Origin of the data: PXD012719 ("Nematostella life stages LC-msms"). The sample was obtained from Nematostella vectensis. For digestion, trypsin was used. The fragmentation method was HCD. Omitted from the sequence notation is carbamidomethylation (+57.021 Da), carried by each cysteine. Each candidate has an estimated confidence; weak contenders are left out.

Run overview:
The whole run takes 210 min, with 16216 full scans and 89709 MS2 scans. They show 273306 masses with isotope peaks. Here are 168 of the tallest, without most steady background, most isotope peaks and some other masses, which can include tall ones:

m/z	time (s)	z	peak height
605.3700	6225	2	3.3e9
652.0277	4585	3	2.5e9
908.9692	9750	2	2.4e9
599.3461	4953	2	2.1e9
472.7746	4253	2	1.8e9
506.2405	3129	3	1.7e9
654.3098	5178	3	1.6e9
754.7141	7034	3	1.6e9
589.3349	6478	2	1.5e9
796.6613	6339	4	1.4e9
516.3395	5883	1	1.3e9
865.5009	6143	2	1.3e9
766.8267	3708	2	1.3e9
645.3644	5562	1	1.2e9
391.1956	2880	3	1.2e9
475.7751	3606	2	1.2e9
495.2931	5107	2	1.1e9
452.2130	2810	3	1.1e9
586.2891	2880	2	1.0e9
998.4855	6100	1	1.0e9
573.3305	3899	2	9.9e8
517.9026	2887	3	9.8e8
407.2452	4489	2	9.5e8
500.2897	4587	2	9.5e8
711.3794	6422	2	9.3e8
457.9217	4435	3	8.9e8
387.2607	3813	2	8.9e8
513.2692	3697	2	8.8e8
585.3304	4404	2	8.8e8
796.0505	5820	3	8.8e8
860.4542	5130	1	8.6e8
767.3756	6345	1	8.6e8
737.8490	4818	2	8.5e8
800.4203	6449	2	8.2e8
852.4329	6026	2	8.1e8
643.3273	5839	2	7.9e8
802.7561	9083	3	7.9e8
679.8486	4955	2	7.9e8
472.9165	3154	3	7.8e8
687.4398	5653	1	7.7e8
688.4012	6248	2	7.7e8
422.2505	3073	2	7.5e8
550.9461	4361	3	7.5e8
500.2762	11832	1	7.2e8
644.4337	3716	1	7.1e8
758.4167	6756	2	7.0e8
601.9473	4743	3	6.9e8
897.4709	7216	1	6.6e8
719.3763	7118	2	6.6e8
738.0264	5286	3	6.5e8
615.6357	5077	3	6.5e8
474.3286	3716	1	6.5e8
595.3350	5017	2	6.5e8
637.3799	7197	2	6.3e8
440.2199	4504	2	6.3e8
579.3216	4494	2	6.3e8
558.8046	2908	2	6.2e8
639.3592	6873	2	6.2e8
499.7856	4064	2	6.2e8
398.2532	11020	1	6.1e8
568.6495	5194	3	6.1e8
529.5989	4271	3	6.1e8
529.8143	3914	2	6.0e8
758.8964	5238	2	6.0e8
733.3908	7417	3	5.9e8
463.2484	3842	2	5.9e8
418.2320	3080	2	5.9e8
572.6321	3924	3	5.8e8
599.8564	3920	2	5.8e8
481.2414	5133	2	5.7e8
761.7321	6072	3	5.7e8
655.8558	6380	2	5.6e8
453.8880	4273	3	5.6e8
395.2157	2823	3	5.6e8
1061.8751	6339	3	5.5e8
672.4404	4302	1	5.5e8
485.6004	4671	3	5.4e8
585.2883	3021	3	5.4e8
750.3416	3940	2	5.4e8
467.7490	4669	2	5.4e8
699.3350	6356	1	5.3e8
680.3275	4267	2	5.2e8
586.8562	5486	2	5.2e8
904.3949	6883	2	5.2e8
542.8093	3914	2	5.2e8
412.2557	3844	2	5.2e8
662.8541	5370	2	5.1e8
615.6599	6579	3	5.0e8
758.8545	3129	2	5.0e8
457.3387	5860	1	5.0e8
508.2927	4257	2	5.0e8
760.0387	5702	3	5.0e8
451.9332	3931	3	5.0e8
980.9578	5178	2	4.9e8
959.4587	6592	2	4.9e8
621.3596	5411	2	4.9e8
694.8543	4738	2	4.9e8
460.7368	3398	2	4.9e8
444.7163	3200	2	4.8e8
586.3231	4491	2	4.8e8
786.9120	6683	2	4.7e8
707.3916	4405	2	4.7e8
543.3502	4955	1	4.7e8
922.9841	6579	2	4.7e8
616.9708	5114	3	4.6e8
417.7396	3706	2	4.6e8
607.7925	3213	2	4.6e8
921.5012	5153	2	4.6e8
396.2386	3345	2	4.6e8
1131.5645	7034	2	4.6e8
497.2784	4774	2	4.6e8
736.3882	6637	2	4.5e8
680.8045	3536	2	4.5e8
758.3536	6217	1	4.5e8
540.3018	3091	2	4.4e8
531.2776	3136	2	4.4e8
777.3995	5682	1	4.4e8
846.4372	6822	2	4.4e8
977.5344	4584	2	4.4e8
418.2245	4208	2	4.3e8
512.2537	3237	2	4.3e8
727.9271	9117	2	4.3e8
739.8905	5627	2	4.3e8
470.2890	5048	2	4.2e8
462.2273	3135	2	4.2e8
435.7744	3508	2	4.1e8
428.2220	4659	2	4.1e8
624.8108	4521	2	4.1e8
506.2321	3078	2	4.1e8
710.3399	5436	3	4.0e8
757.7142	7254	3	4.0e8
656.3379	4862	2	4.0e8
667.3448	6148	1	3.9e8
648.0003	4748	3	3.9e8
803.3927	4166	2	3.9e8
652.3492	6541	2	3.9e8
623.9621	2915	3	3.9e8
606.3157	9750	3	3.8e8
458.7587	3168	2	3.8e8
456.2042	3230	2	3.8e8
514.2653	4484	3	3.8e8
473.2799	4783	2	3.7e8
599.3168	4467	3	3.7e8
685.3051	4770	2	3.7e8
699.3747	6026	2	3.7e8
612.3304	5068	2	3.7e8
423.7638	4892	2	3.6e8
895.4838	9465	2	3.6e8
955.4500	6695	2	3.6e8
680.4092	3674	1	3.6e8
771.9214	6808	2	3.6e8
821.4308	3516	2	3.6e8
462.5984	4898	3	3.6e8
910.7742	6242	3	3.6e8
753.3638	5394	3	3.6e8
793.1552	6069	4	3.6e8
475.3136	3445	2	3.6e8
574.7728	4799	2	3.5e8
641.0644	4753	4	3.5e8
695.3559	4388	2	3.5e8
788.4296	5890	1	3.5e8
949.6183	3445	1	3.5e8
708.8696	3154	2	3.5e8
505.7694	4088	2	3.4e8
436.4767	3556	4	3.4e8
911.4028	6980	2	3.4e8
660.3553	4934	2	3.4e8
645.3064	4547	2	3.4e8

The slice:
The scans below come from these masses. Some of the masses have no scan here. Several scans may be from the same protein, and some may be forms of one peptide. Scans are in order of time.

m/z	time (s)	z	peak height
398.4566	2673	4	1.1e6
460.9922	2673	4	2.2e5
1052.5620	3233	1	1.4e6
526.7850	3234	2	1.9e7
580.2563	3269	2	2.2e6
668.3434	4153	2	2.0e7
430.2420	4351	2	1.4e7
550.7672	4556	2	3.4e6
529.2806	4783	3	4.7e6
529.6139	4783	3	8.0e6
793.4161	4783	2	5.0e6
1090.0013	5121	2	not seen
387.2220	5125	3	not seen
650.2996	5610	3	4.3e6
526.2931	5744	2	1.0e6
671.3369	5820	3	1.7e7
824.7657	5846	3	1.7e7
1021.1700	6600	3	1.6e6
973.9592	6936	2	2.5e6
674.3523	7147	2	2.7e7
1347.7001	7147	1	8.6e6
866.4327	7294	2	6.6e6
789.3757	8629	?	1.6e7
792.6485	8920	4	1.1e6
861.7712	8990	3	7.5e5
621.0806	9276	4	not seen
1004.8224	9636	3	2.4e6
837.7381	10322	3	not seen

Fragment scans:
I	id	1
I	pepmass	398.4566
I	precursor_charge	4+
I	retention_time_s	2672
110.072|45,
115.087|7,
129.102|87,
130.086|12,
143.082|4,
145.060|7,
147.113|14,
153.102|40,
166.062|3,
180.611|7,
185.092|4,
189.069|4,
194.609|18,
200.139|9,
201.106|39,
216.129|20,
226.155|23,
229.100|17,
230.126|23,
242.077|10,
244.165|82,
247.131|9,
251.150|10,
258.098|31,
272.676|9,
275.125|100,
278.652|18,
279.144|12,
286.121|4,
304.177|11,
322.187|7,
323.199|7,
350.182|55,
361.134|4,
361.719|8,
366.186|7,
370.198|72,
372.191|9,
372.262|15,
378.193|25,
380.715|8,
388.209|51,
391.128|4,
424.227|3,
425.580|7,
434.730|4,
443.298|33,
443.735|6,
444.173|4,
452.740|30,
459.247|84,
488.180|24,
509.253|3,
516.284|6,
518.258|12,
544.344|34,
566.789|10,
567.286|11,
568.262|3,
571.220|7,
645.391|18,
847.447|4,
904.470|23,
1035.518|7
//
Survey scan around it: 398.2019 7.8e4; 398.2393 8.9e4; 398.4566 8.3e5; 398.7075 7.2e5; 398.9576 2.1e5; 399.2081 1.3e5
Rank 1: HHLAPMGSDTTAKPK (near certain, 99%)
Assignments: y1 at 147.11, y2 at 244.17, y3 at 372.26, y4 at 443.30, y5 at 544.34, y5 2+ at 272.68, y6 at 645.39, y6 2+ at 323.20, y7 2+ at 380.72, y8 at 847.45, y8 2+ at 424.23, y9 at 904.47, y9 2+ at 452.74, y10 at 1035.52, y10 2+ at 518.26, y11 2+ at 566.79, y11 3+ at 378.19, b2 at 275.13, b3 at 388.21, b3 2+ at 194.61, b4 at 459.25, b4 2+ at 230.13, b5 2+ at 278.65, y1-H2O at 129.10, y1-NH3 at 130.09, y2-H2O at 226.16, y9-H2O 2+ at 443.74, y10-H2O 2+ at 509.25, b3-H2O at 370.20, a2 at 247.13, int GS at 145.06, int MG at 189.07, int AK at 200.14, int PM-CO at 201.11, int PM at 229.10, int HL at 251.15, int PMG at 286.12, int HLA at 322.19, int GSDT at 361.13, int MGSD at 391.13, int PMGSD at 488.18, immonium H at 110.07, y11 2+ M+1 at 567.29

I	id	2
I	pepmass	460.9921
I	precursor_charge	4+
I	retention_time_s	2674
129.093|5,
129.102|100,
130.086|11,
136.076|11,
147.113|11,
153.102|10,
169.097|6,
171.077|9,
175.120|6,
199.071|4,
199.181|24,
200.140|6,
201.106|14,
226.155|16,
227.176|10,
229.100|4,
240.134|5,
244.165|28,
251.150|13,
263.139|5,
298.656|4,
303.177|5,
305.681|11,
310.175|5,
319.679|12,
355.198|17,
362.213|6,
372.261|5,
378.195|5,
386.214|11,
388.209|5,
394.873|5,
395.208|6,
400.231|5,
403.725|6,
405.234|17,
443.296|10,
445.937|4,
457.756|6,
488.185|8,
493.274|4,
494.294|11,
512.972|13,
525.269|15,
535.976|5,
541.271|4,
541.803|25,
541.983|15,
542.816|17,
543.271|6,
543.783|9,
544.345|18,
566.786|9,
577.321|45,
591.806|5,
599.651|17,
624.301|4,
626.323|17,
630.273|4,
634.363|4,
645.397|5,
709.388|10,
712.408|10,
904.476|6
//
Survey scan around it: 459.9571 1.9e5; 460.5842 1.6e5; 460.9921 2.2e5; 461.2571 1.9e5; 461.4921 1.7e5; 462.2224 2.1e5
Relative to scan 1, the neutral mass is about 250.14 Da heavier. The two peak together, so the shorter may have broken off the longer in the ion source. Shared peaks include that scan's y2, y3, y4, y5, y6, y9, y11 2+ and y11 3+. Moved by the same mass, divided by the ion's charge: scan 1's b2 to 525.27 (b4 here), b3 2+ to 319.68 (b5 2+ here), b4 to 709.39 (b6 here), b4 2+ to 355.20 (b6 2+ here), b5 2+ to 403.73 (b7 2+ here).
Rank 1: LHHHLAPMGSDTTAKPK (near certain, 99%)
Assignments: y1 at 147.11, y2 at 244.17, y3 at 372.26, y4 at 443.30, y5 at 544.35, y6 at 645.40, y9 at 904.48, y11 2+ at 566.79, y11 3+ at 378.20, b2 at 251.15, b3 at 388.21, b4 at 525.27, b4 2+ at 263.14, b5 2+ at 319.68, b6 at 709.39, b6 2+ at 355.20, b7 2+ at 403.73, b10 2+ at 541.27, y1-H2O at 129.10, y1-NH3 at 130.09, y2-H2O at 226.16

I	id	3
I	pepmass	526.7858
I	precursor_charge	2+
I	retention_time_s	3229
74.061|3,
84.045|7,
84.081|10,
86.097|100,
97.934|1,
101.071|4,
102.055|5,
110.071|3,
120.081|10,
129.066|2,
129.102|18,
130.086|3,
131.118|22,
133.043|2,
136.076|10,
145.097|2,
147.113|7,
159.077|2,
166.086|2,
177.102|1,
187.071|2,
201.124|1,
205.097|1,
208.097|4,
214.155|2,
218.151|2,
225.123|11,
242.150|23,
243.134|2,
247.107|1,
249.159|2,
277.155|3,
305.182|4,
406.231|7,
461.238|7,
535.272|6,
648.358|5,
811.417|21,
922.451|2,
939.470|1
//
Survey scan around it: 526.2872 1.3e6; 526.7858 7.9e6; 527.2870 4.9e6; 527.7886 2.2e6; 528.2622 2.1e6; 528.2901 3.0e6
Rank 1: IQYLETSAK (near certain, 99%)
Assignments: y1 at 147.11, y2 at 218.15, y3 at 305.18, y4 at 406.23, y5 at 535.27, y6 at 648.36, y7 at 811.42, y8 at 939.47, b2 at 242.15, y1-H2O at 129.10, y1-NH3 at 130.09, y2-NH3 at 201.12, y8-NH3 at 922.45, y8-H2O 2+ at 461.24, b2-NH3 at 225.12, a2 at 214.16, int SA at 159.08, int LE at 243.13, int YL-CO at 249.16, int YL at 277.16, immonium T at 74.06, immonium E-H2O at 84.05, immonium K-NH3 at 84.08, immonium L/I at 86.10, immonium Q at 101.07, immonium E at 102.06, immonium Y at 136.08

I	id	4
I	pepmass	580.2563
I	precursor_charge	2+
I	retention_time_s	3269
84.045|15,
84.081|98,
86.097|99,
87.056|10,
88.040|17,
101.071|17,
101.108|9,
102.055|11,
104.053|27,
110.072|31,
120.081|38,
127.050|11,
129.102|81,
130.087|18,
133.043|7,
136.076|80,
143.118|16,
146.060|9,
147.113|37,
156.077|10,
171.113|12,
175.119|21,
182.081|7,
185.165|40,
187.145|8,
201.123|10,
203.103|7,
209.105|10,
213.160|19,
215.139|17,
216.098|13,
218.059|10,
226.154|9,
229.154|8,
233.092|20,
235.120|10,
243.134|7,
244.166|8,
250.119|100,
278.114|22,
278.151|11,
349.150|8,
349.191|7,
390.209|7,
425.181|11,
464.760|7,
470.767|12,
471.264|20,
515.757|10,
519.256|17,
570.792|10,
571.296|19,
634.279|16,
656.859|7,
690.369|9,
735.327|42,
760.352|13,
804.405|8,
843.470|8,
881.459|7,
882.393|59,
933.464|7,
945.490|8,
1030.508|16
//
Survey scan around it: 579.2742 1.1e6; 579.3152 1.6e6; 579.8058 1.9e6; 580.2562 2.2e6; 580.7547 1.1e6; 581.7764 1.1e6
Rank 1: NYFTDEQSR (near certain, 99%)
Assignments: y1 at 175.12, y3 at 390.21, y4 at 519.26, y5 at 634.28, y6 at 735.33, y7 at 882.39, b2 at 278.11, b3 at 425.18, a1 at 87.06, a2 at 250.12, immonium E-H2O at 84.05, immonium D at 88.04, immonium Q at 101.07, immonium E at 102.06, immonium F at 120.08, immonium Y at 136.08

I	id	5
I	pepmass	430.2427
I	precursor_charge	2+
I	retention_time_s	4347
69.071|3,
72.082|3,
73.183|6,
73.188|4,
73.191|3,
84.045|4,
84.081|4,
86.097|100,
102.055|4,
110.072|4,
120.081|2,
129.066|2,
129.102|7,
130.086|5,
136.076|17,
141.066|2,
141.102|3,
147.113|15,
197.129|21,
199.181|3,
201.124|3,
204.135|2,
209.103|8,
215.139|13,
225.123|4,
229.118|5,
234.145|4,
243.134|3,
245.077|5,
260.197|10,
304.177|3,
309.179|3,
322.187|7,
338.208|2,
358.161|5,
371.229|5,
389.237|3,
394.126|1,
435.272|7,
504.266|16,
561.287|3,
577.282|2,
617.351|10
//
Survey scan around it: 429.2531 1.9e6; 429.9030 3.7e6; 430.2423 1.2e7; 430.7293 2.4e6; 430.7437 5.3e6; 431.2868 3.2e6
Rank 1: ELLDEIK (very likely, 95%)
Assignments: y1 at 147.11, y2 at 260.20, y3 at 389.24, y4 at 504.27, y5 at 617.35, y5 2+ at 309.18, b2 at 243.13, y1-H2O at 129.10, y1-NH3 at 130.09, y3-H2O at 371.23, b2-H2O at 225.12, b3-H2O at 338.21, a1 at 102.06, a2 at 215.14, int LD-CO at 201.12, int LD at 229.12, int DE at 245.08, int LDE at 358.16, immonium E-H2O at 84.05, immonium K-NH3 at 84.08, immonium L/I at 86.10

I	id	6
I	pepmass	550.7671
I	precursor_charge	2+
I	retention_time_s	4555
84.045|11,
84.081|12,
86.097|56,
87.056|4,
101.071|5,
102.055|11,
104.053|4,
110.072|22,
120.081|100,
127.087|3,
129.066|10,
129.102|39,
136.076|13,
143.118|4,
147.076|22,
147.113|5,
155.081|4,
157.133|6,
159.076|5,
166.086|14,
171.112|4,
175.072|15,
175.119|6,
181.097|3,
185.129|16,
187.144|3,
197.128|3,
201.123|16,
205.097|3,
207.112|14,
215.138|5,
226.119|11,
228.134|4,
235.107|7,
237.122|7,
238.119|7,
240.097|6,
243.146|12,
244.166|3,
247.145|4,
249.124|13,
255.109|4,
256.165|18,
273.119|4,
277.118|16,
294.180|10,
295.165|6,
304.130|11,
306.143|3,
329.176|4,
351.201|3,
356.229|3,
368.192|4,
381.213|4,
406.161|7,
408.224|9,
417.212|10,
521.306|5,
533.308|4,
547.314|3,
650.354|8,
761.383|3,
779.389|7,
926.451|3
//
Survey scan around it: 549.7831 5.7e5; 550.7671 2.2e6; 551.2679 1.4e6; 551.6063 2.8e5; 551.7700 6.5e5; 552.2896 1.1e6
Rank 1: SSFEEINKF (near certain, 99%)
Assignments: y1 at 166.09, y2 at 294.18, y3 at 408.22, y4 at 521.31, y5 at 650.35, y6 at 779.39, y7 at 926.45, b2 at 175.07, y6-H2O at 761.38, b3-H2O at 304.13, a2 at 147.08, int INK at 356.23, int FEE at 406.16, immonium E-H2O at 84.05, immonium K-NH3 at 84.08, immonium L/I at 86.10, immonium N at 87.06, immonium E at 102.06, immonium F at 120.08

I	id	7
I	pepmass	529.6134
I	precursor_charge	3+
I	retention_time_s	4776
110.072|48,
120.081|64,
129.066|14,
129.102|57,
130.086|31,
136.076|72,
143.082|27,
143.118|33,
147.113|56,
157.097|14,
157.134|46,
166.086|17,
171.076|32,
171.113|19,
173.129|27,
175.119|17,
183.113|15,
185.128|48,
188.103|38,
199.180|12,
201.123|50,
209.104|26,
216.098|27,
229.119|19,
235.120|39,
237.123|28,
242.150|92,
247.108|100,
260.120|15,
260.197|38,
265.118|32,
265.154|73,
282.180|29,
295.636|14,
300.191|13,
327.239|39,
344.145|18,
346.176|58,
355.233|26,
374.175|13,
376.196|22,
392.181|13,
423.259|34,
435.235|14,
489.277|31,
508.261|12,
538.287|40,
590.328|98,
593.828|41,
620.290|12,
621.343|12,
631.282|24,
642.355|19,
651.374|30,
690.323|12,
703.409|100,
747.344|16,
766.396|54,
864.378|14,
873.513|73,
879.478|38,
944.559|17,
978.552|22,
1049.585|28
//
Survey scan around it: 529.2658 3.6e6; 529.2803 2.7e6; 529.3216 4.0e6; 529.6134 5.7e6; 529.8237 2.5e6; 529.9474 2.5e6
Rank 1: NTSPHAVIDIDYLK isolated at M+1 (near certain, 99%)
Assignments: y1 at 147.11, y2 at 260.20, y3 at 423.26, y4 at 538.29, y5 at 651.37, y6 at 766.40, y7 at 879.48, y8 at 978.55, y9 at 1049.59, y10 2+ at 593.83, y11 2+ at 642.36, b2 at 216.10, y1-H2O at 129.10, y1-NH3 at 130.09, b5-H2O 2+ at 260.12, b6-H2O 2+ at 295.64, b7-NH3 at 690.32, a2 at 188.10, int DID at 344.15, int IDY at 392.18, immonium H at 110.07, immonium Y at 136.08

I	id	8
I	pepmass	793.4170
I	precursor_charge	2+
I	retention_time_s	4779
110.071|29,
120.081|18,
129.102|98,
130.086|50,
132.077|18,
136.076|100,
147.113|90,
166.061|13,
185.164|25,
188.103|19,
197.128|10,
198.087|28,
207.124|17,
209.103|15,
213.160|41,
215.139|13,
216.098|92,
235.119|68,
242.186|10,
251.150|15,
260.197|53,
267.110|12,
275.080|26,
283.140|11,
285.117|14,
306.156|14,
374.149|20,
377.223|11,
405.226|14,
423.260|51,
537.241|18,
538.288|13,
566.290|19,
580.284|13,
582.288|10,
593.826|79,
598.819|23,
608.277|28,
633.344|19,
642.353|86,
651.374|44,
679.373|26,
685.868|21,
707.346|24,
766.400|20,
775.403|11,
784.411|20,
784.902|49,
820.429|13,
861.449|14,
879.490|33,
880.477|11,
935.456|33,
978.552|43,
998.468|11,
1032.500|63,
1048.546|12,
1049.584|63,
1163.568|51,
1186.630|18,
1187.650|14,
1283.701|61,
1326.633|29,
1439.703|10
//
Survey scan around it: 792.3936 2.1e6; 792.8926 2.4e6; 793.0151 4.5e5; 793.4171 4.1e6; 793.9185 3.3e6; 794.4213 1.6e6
Rank 1: NTSPHAVIDIDYLK (near certain, 99%)
Assignments: y1 at 147.11, y2 at 260.20, y3 at 423.26, y4 at 538.29, y5 at 651.37, y6 at 766.40, y8 at 978.55, y9 at 1049.58, y10 2+ at 593.83, y11 at 1283.70, y11 2+ at 642.35, y12 2+ at 685.87, b2 at 216.10, b5 at 537.24, b6 at 608.28, b7 at 707.35, b8 at 820.43, b9 at 935.46, b10 at 1048.55, b11 at 1163.57, b11 2+ at 582.29, b12 at 1326.63, b13 at 1439.70, y1-H2O at 129.10, y1-NH3 at 130.09, y2-H2O at 242.19, y11-H2O 2+ at 633.34, b2-H2O at 198.09, b3-H2O at 285.12, a2 at 188.10, a6 at 580.28, precursor-H2O 2+ at 784.41, precursor-NH3 2+ at 784.90, int VI-CO at 185.16, int PH-CO at 207.12, int HA at 209.10, int VI at 213.16, int PH at 235.12, int PHA at 306.16, int PHAV at 405.23, immonium H at 110.07, immonium Y at 136.08

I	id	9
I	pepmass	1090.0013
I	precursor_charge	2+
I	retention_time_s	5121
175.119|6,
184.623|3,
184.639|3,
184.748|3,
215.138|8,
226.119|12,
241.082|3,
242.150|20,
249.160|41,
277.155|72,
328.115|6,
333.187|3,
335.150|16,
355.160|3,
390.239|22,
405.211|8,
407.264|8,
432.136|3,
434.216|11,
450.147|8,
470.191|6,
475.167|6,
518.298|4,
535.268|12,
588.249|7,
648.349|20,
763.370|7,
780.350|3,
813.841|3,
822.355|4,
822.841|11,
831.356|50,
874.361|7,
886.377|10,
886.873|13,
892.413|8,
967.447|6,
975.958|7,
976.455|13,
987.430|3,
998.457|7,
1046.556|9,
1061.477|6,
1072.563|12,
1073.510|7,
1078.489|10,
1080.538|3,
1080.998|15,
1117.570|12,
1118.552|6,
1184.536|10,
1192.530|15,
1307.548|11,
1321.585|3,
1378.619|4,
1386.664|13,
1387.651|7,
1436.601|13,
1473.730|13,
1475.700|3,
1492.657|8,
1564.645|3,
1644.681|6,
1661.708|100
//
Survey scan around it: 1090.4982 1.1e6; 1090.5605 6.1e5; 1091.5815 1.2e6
Rank 1: ESEEIVNGHWTNFCSLEK (very likely, 90%)
Assignments: y8 at 998.46, y9 at 1184.54, y10 at 1321.59, y11 at 1378.62, y12 at 1492.66, b4 at 475.17, b5 at 588.25, b3-H2O at 328.12, b15-H2O 2+ at 886.87

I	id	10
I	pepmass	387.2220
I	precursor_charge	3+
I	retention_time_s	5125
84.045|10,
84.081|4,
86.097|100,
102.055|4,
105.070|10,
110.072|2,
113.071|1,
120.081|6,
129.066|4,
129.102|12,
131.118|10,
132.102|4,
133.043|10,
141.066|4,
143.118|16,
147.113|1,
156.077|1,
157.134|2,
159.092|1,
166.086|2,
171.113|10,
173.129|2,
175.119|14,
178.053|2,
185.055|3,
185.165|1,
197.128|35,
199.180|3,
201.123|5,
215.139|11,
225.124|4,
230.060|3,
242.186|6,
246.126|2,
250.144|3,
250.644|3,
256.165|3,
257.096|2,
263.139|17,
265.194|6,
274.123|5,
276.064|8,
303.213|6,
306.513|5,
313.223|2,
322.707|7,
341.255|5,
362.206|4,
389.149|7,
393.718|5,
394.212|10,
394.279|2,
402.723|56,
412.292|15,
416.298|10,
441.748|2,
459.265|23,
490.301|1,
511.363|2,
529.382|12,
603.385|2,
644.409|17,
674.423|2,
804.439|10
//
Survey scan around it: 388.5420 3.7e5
Rank 1: ELLCDLLKR (near certain, 99%)
Assignments: y1 at 175.12, y2 at 303.21, y3 at 416.30, y4 at 529.38, y4 2+ at 265.19, y5 at 644.41, y5 2+ at 322.71, y6 at 804.44, y6 2+ at 402.72, y7 2+ at 459.27, y7 3+ at 306.51, y6-H2O 2+ at 393.72, y6-NH3 2+ at 394.21, b2-H2O at 225.12, a1 at 102.06, a2 at 215.14, int LK at 242.19, int LC-CO at 246.13, int LC at 274.12, int CD at 276.06, int LCD at 389.15, immonium E-H2O at 84.05, immonium K-NH3 at 84.08, immonium L/I at 86.10, immonium C(cam) at 133.04

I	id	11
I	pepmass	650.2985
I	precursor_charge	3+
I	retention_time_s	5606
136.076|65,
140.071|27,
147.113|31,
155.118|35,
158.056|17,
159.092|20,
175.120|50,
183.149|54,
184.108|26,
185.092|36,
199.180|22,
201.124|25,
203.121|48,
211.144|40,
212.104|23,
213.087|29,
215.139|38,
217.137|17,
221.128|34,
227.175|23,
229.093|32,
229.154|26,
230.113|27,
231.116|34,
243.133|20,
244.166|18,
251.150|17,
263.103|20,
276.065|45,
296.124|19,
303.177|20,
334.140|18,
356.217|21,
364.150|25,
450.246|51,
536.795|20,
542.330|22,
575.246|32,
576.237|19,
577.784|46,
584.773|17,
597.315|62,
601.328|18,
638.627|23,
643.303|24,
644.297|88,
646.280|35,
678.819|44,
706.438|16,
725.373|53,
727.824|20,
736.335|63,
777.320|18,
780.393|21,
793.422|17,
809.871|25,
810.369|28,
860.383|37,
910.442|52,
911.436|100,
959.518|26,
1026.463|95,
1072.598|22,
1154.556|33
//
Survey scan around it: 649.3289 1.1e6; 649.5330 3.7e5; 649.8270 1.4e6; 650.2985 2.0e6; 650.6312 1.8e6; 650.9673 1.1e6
Rank 1: QTTFDAMKDGEQFFQR (near certain, 99%)
Assignments: y1 at 175.12, y2 at 303.18, y3 at 450.25, y4 at 597.32, y5 at 725.37, y7 at 911.44, y8 at 1026.46, y9 at 1154.56, y9 2+ at 577.78, y10 2+ at 643.30, y11 2+ at 678.82, y12 2+ at 736.34, y13 2+ at 809.87, b2 at 230.11, y12-NH3 2+ at 727.82, b2-H2O at 212.10, b2-NH3 at 213.09, b5-H2O at 575.25, b6-H2O at 646.28, b7-H2O at 777.32, precursor-H2O 3+ at 644.30, int FD at 263.10, int FDA at 334.14, int TFD at 364.15, y13 2+ M+1 at 810.37

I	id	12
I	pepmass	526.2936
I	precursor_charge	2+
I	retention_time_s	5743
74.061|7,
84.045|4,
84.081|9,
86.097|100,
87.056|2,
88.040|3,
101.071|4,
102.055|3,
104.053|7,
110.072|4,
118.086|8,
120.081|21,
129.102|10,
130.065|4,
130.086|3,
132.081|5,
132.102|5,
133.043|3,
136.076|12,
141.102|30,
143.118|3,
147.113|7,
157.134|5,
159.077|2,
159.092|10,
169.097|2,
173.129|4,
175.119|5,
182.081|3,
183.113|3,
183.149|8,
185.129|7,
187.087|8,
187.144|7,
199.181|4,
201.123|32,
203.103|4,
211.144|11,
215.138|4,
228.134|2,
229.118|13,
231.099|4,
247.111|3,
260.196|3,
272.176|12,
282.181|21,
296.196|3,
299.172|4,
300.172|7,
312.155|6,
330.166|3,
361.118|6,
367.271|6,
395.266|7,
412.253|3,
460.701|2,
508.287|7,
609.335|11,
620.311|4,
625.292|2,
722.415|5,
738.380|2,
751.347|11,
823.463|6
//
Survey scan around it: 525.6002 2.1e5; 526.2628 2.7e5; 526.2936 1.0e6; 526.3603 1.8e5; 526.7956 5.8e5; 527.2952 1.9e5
Rank 1: DLTLTGLYR (near certain, 99%)
Assignments: y1 at 175.12, y4 at 508.29, y5 at 609.34, y6 at 722.42, y7 at 823.46, b2 at 229.12, b3 at 330.17, b3-H2O at 312.16, a1 at 88.04, a2 at 201.12, immonium T at 74.06, immonium L/I at 86.10, immonium Y at 136.08

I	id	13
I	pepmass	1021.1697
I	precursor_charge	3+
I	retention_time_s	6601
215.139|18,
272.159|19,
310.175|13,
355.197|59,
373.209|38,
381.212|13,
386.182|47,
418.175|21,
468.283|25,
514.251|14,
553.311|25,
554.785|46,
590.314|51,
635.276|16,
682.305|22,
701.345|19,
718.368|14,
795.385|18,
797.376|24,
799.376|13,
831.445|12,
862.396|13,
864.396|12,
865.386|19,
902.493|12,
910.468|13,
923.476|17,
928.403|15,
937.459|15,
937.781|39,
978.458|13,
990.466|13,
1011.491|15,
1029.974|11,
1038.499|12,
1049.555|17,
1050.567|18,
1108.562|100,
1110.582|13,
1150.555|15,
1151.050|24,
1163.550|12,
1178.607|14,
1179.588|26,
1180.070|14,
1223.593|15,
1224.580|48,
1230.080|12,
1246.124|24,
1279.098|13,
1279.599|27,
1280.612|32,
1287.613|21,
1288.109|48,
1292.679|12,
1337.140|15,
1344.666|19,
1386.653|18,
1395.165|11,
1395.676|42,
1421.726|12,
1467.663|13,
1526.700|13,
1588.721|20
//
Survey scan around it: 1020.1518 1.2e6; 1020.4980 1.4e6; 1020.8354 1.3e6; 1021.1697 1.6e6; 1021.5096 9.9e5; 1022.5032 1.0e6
Rank 1: SALTIQFIQSHFVSDYDPTIEDSYRK isolated at M+1 (near certain, 98%)
Assignments: y4 at 553.31, y6 at 797.38, y7 at 910.47, y8 at 1011.49, y9 at 1108.56, y9 2+ at 554.79, y10 at 1223.59, y11 at 1386.65, y13 at 1588.72, y17 2+ at 1029.97, y19 2+ at 1150.56, y21 2+ at 1288.11, y22 2+ at 1344.67, y23 2+ at 1395.17, b3 at 272.16, b4 at 373.21, y21-H2O 2+ at 1279.10, y21-NH3 2+ at 1279.60, b4-H2O at 355.20, b5-H2O at 468.28, y19 2+ M+1 at 1151.05, y23 2+ M+1 at 1395.68

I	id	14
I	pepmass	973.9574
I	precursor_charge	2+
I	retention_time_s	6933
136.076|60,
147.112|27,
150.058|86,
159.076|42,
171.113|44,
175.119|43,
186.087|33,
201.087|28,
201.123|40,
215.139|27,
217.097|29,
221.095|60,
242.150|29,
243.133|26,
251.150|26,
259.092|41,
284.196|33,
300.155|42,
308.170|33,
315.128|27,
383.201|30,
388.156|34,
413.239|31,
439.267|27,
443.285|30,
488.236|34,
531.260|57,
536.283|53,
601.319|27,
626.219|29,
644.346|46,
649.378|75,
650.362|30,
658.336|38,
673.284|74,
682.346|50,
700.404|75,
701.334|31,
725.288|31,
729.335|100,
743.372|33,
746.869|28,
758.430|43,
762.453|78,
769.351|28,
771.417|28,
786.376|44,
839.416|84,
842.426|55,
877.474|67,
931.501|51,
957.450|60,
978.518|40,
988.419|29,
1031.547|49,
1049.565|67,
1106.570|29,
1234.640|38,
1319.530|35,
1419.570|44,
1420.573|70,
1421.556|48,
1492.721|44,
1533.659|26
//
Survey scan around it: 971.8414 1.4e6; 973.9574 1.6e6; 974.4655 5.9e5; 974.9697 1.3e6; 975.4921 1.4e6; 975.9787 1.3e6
Rank 1: VAHLDILDTAGQEEFSAM (near certain, 99%)
Assignments: y1 at 150.06, y2 at 221.10, b2 at 171.11, b3 at 308.17, b5 at 536.28, b6 at 649.38, b7 at 762.45, b8 at 877.47, b9 at 978.52, b10 at 1049.57, b11 at 1106.57, b12 at 1234.64, b13 2+ at 682.35, b14 at 1492.72, b14 2+ at 746.87, b10-H2O at 1031.55, int GQE at 315.13

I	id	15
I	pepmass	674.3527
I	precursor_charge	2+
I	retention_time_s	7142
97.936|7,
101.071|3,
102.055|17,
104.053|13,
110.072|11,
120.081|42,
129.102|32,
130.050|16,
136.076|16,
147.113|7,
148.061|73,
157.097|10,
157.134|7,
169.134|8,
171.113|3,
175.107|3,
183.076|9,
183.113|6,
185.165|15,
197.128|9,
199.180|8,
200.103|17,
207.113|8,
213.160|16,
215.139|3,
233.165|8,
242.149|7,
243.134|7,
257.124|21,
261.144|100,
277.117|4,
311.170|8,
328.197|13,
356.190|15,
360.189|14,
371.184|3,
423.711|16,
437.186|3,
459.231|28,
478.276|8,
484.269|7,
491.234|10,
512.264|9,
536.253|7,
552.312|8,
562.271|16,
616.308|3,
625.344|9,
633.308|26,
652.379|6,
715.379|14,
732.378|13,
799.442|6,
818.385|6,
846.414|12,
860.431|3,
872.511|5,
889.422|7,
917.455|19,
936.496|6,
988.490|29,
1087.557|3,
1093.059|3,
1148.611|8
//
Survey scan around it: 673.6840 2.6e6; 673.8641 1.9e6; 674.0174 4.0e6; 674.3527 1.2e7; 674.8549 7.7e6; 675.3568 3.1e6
Rank 1: VGAGAPVYMAAVLE (near certain, 99%)
Assignments: y1 at 148.06, y2 at 261.14, b2 at 157.10, b5 at 356.19, b7 at 552.31, b8 at 715.38, b9 at 846.41, b10 at 917.46, b11 at 988.49, b12 at 1087.56, y1-H2O at 130.05, y2-H2O at 243.13, y5-H2O at 484.27, a2 at 129.10, a5 at 328.20, int PV-CO at 169.13, int AV at 171.11, int VL-CO at 185.17, int PV at 197.13, int AGA at 200.10, int VL at 213.16, int AAV at 242.15, int GAGA at 257.12, int PVY at 360.19, int YMAA at 437.19, int PVYM at 491.23, int PVYMA at 562.27, int PVYMAA at 633.31, immonium E at 102.06, immonium M at 104.05, immonium Y at 136.08

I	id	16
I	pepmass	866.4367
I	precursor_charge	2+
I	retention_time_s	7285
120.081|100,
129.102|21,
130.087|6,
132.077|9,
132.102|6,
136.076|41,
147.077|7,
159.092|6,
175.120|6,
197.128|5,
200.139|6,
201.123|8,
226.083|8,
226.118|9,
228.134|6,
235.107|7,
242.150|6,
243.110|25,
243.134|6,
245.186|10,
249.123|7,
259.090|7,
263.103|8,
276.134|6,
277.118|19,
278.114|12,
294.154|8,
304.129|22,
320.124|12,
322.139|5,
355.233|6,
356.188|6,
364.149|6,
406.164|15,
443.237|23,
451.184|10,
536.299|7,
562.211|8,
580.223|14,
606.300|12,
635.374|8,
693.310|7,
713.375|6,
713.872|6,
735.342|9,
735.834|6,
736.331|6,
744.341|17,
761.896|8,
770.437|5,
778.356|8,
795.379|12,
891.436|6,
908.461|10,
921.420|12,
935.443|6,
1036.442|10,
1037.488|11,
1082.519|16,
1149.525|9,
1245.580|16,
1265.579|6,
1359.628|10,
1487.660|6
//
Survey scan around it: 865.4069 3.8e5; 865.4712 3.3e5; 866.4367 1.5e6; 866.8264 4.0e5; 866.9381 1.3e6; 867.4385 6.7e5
Rank 1: SSFEEINKFYNQIL (near certain, 99%)
Assignments: y1 at 132.10, y2 at 245.19, b3 at 322.14, b4 at 451.18, b5 at 580.22, b6 at 693.31, b8 at 935.44, b9 at 1082.52, b10 at 1245.58, b11 at 1359.63, b12 at 1487.66, b12 2+ at 744.34, y3-H2O at 355.23, b3-H2O at 304.13, b5-H2O at 562.21, b12-H2O 2+ at 735.34, b12-NH3 2+ at 735.83, a2 at 147.08, int IN-CO at 200.14, int IN at 228.13, int SF at 235.11, int QI at 242.15, int NQ at 243.11, int EI at 243.13, int FE-CO at 249.12, int FE at 277.12, int YN at 278.11, int SFE at 364.15, int FEE at 406.16, immonium F at 120.08, immonium Y at 136.08, b12-NH3 2+ M+1 at 736.33

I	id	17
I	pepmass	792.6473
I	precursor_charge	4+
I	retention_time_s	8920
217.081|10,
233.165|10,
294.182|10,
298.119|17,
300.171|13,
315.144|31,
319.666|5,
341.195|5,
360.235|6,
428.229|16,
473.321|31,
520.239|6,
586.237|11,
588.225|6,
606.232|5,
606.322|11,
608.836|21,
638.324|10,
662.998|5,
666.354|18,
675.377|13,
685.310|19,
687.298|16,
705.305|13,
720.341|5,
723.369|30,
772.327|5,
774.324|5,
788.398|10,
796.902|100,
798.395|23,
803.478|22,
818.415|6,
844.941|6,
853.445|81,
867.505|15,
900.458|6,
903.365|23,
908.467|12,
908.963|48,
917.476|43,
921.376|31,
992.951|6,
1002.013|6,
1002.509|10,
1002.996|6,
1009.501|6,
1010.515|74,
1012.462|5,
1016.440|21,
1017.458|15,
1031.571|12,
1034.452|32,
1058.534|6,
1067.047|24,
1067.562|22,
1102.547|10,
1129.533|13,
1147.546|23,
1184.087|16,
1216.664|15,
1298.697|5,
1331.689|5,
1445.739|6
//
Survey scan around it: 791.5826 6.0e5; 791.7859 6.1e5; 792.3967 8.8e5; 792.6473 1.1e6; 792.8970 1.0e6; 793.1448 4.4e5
Rank 1: CGTTWVSEIIWQIFNDGQIDKSDIGKR isolated at M+1 (near certain, 99%)
Assignments: y3 at 360.24, y4 at 473.32, y6 at 675.38, y7 at 803.48, y9 at 1031.57, y11 at 1216.66, y11 2+ at 608.84, y12 at 1331.69, y12 2+ at 666.35, y13 at 1445.74, y13 2+ at 723.37, y14 2+ at 796.90, y15 2+ at 853.45, y16 2+ at 917.48, y17 2+ at 1010.52, y18 2+ at 1067.05, b5 at 606.23, b6 at 705.31, b8 at 921.38, b9 at 1034.45, b10 at 1147.55, y14-NH3 2+ at 788.40, y15-NH3 2+ at 844.94, y16-H2O 2+ at 908.47, y16-NH3 2+ at 908.96, y17-NH3 2+ at 1002.01, y18-NH3 2+ at 1058.53, b5-H2O at 588.23, b6-H2O at 687.30, b7-H2O at 774.32, b8-H2O at 903.37, b9-H2O at 1016.44, b10-H2O at 1129.53, int SE at 217.08, int IW at 300.17, int WQ at 315.14, int IWQ at 428.23, y17-NH3 2+ M+1 at 1002.51

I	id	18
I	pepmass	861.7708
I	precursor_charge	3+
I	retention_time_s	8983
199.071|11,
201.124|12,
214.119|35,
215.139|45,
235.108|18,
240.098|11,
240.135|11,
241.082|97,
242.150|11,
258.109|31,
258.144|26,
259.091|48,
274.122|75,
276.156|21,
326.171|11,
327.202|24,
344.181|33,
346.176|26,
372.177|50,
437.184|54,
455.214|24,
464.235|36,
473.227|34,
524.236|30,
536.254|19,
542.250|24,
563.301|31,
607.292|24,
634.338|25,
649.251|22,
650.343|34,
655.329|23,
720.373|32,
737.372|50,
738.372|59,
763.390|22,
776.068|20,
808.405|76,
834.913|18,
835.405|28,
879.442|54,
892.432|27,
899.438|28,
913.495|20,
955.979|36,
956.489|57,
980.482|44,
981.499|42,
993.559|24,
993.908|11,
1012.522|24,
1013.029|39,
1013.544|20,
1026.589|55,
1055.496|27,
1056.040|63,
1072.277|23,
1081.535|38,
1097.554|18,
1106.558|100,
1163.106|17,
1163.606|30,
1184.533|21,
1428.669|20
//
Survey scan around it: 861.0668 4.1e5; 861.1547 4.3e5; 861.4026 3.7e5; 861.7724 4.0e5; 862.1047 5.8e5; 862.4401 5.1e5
Rank 1: (+42.01)-SEITSIIEKLDKEYEEAVTSEK (near certain, 99%)
Assignments: y2 at 276.16, y4 at 464.24, y5 at 563.30, y6 at 634.34, y7 at 763.39, y8 at 892.43, y9 at 1055.50, y10 at 1184.53, y14 2+ at 834.91, y15 2+ at 899.44, y16 2+ at 955.98, y17 2+ at 1012.52, y18 2+ at 1056.04, y19 2+ at 1106.56, y20 2+ at 1163.11, b2 at 259.09, b3 at 372.18, b4 at 473.23, y2-H2O at 258.14, y19-H2O 2+ at 1097.55, b2-H2O at 241.08, b4-H2O at 455.21, b5-H2O at 542.25, b6-H2O at 655.33, a3 at 344.18, int SI at 201.12, int IT at 215.14, y16 2+ M+1 at 956.49, y17 2+ M+1 at 1013.03, y20 2+ M+1 at 1163.61

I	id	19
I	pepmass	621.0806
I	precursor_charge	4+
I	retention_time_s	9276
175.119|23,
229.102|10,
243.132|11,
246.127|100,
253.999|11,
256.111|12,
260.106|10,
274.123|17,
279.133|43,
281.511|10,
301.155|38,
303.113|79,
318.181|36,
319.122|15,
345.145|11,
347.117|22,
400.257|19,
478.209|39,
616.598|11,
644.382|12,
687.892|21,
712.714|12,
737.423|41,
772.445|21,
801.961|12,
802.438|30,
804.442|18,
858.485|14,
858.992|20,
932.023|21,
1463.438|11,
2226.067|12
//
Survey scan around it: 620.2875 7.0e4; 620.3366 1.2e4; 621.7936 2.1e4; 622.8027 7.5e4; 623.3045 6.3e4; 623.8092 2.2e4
Rank 1: CLASDAFLEVSKELLCDLLKR isolated at M+1 (near certain, 99%)
Assignments: y1 at 175.12, y6 at 804.44, y10 2+ at 644.38, y11 2+ at 687.89, y12 2+ at 737.42, y13 2+ at 801.96, y14 2+ at 858.49, y15 2+ at 932.02, y18 3+ at 712.71, b2 at 274.12, b2-H2O at 256.11, a2 at 246.13, y14 2+ M+1 at 858.99

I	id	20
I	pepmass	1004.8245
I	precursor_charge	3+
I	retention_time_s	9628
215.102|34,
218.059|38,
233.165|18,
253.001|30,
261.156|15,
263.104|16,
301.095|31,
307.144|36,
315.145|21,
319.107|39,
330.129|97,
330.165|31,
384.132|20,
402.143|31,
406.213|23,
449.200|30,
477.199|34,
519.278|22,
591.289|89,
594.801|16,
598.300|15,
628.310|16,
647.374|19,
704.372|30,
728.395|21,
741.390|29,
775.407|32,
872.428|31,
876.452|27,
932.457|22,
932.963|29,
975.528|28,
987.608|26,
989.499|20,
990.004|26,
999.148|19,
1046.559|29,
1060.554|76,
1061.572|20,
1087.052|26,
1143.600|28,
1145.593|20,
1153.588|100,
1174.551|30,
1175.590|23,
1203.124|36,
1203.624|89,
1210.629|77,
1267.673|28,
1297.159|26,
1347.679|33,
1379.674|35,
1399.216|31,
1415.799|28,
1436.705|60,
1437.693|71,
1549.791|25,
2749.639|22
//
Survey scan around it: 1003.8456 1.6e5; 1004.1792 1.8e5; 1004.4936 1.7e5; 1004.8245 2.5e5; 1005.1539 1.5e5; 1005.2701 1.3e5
Rank 1: CGTTWVSEIIWQIFNDGQIDKSDIGK isolated at M+2 (very likely, 90%)
Assignments: y5 at 519.28, y6 at 647.37, y11 at 1175.59, y13 at 1436.71, y14 at 1549.79, y20 2+ at 1153.59, y21 2+ at 1203.12, b2 at 218.06, b3 at 319.11, b3-H2O at 301.10, b4-H2O at 402.14, int SEI at 330.17, y21 2+ M+1 at 1203.62

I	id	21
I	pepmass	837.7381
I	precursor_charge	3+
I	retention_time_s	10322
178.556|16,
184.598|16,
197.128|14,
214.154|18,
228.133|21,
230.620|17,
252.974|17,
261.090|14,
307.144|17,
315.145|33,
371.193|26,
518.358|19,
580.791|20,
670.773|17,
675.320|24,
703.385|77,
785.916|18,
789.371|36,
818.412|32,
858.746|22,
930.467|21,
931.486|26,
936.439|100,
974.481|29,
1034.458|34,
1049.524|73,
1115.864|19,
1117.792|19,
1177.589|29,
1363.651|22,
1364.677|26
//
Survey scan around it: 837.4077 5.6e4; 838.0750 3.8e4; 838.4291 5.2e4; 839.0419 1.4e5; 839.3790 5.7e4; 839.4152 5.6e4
Rank 1: CGTTWVSEIIWQIFNDGQIDK isolated at M+1 (very likely, 90%)
Assignments: y7 at 789.37, y8 at 936.44, y9 at 1049.52, y10 at 1177.59, y11 at 1363.65, b9 at 1034.46

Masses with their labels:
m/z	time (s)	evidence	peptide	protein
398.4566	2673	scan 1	HHLAPMGSDTTAKPK	Sulfotransferase domain-containing protein (A7S681)
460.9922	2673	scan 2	LHHHLAPMGSDTTAKPK	Sulfotransferase domain-containing protein (A7S681)
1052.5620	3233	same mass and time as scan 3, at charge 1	IQYLETSAK	Small monomeric GTPase (A7SAS1)
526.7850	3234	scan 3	IQYLETSAK	Small monomeric GTPase (A7SAS1)
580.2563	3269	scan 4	NYFTDEQSR	Sulfotransferase domain-containing protein (A7S681)
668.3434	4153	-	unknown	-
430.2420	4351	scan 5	ELLDEIK	Sulfotransferase domain-containing protein (A7S681)
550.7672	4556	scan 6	SSFEEINKF	Small monomeric GTPase (A7SAS1)
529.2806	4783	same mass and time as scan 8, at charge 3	NTSPHAVIDIDYLK	MARVEL domain-containing protein (A7RRC8)
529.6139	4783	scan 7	NTSPHAVIDIDYLK isolated at M+1	MARVEL domain-containing protein (A7RRC8)
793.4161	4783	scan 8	NTSPHAVIDIDYLK	MARVEL domain-containing protein (A7RRC8)
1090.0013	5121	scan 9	ESEEIVNGHWTNFCSLEK	MARVEL domain-containing protein (A7RRC8)
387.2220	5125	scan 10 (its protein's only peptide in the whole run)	ELLCDLLKR	BTB domain-containing protein (A7SAC2) (rests on one peptide)
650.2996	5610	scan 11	QTTFDAMKDGEQFFQR	Sulfotransferase domain-containing protein (A7S681)
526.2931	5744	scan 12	DLTLTGLYR	Sulfotransferase domain-containing protein (A7S681)
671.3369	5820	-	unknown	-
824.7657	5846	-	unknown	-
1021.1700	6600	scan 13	SALTIQFIQSHFVSDYDPTIEDSYRK isolated at M+1	Small monomeric GTPase (A7SAS1)
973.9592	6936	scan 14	VAHLDILDTAGQEEFSAM	Small monomeric GTPase (A7SAS1)
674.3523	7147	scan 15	VGAGAPVYMAAVLE	Histone H2A (A7T8N1)
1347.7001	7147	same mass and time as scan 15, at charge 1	VGAGAPVYMAAVLE	Histone H2A (A7T8N1)
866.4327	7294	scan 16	SSFEEINKFYNQIL	Small monomeric GTPase (A7SAS1)
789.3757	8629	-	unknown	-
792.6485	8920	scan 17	CGTTWVSEIIWQIFNDGQIDKSDIGKR isolated at M+1	Sulfotransferase domain-containing protein (A7S681)
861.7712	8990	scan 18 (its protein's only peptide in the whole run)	(+42.01)-SEITSIIEKLDKEYEEAVTSEK	Uncharacterized protein (A7T6R7) (rests on one peptide)
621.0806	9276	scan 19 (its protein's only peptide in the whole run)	CLASDAFLEVSKELLCDLLKR isolated at M+1	BTB domain-containing protein (A7SAC2) (rests on one peptide)
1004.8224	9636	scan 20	CGTTWVSEIIWQIFNDGQIDKSDIGK isolated at M+2	Sulfotransferase domain-containing protein (A7S681)
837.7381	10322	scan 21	CGTTWVSEIIWQIFNDGQIDK isolated at M+1	Sulfotransferase domain-containing protein (A7S681)

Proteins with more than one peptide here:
- Scans 1, 2, 4, 5, 11, 12, 17, 20 and 21: 9 peptides of Sulfotransferase domain-containing protein (NEMVEDRAFT_v1g106239, A7S681). These scans cover residues 4-10, 27-53, 73-81, 93-109, 211-226 and 248-256 of its 281 residues.
- Scans 3, 6, 13, 14 and 16: 5 peptides of Small monomeric GTPase (NEMVEDRAFT_v1g187679, A7SAS1). These scans cover residues 25-50, 58-75, 96-109 and 148-156 of its 195 residues.
- Scans 7, 8 and 9: 2 peptides of MARVEL domain-containing protein (NEMVEDRAFT_v1g240137, A7RRC8). These scans cover residues 12-25 and 129-146 of its 189 residues.
- Scans 10 and 19: 2 peptides of BTB domain-containing protein (NEMVEDRAFT_v1g110745, A7SAC2). These scans cover residues 163-183 of its 386 residues.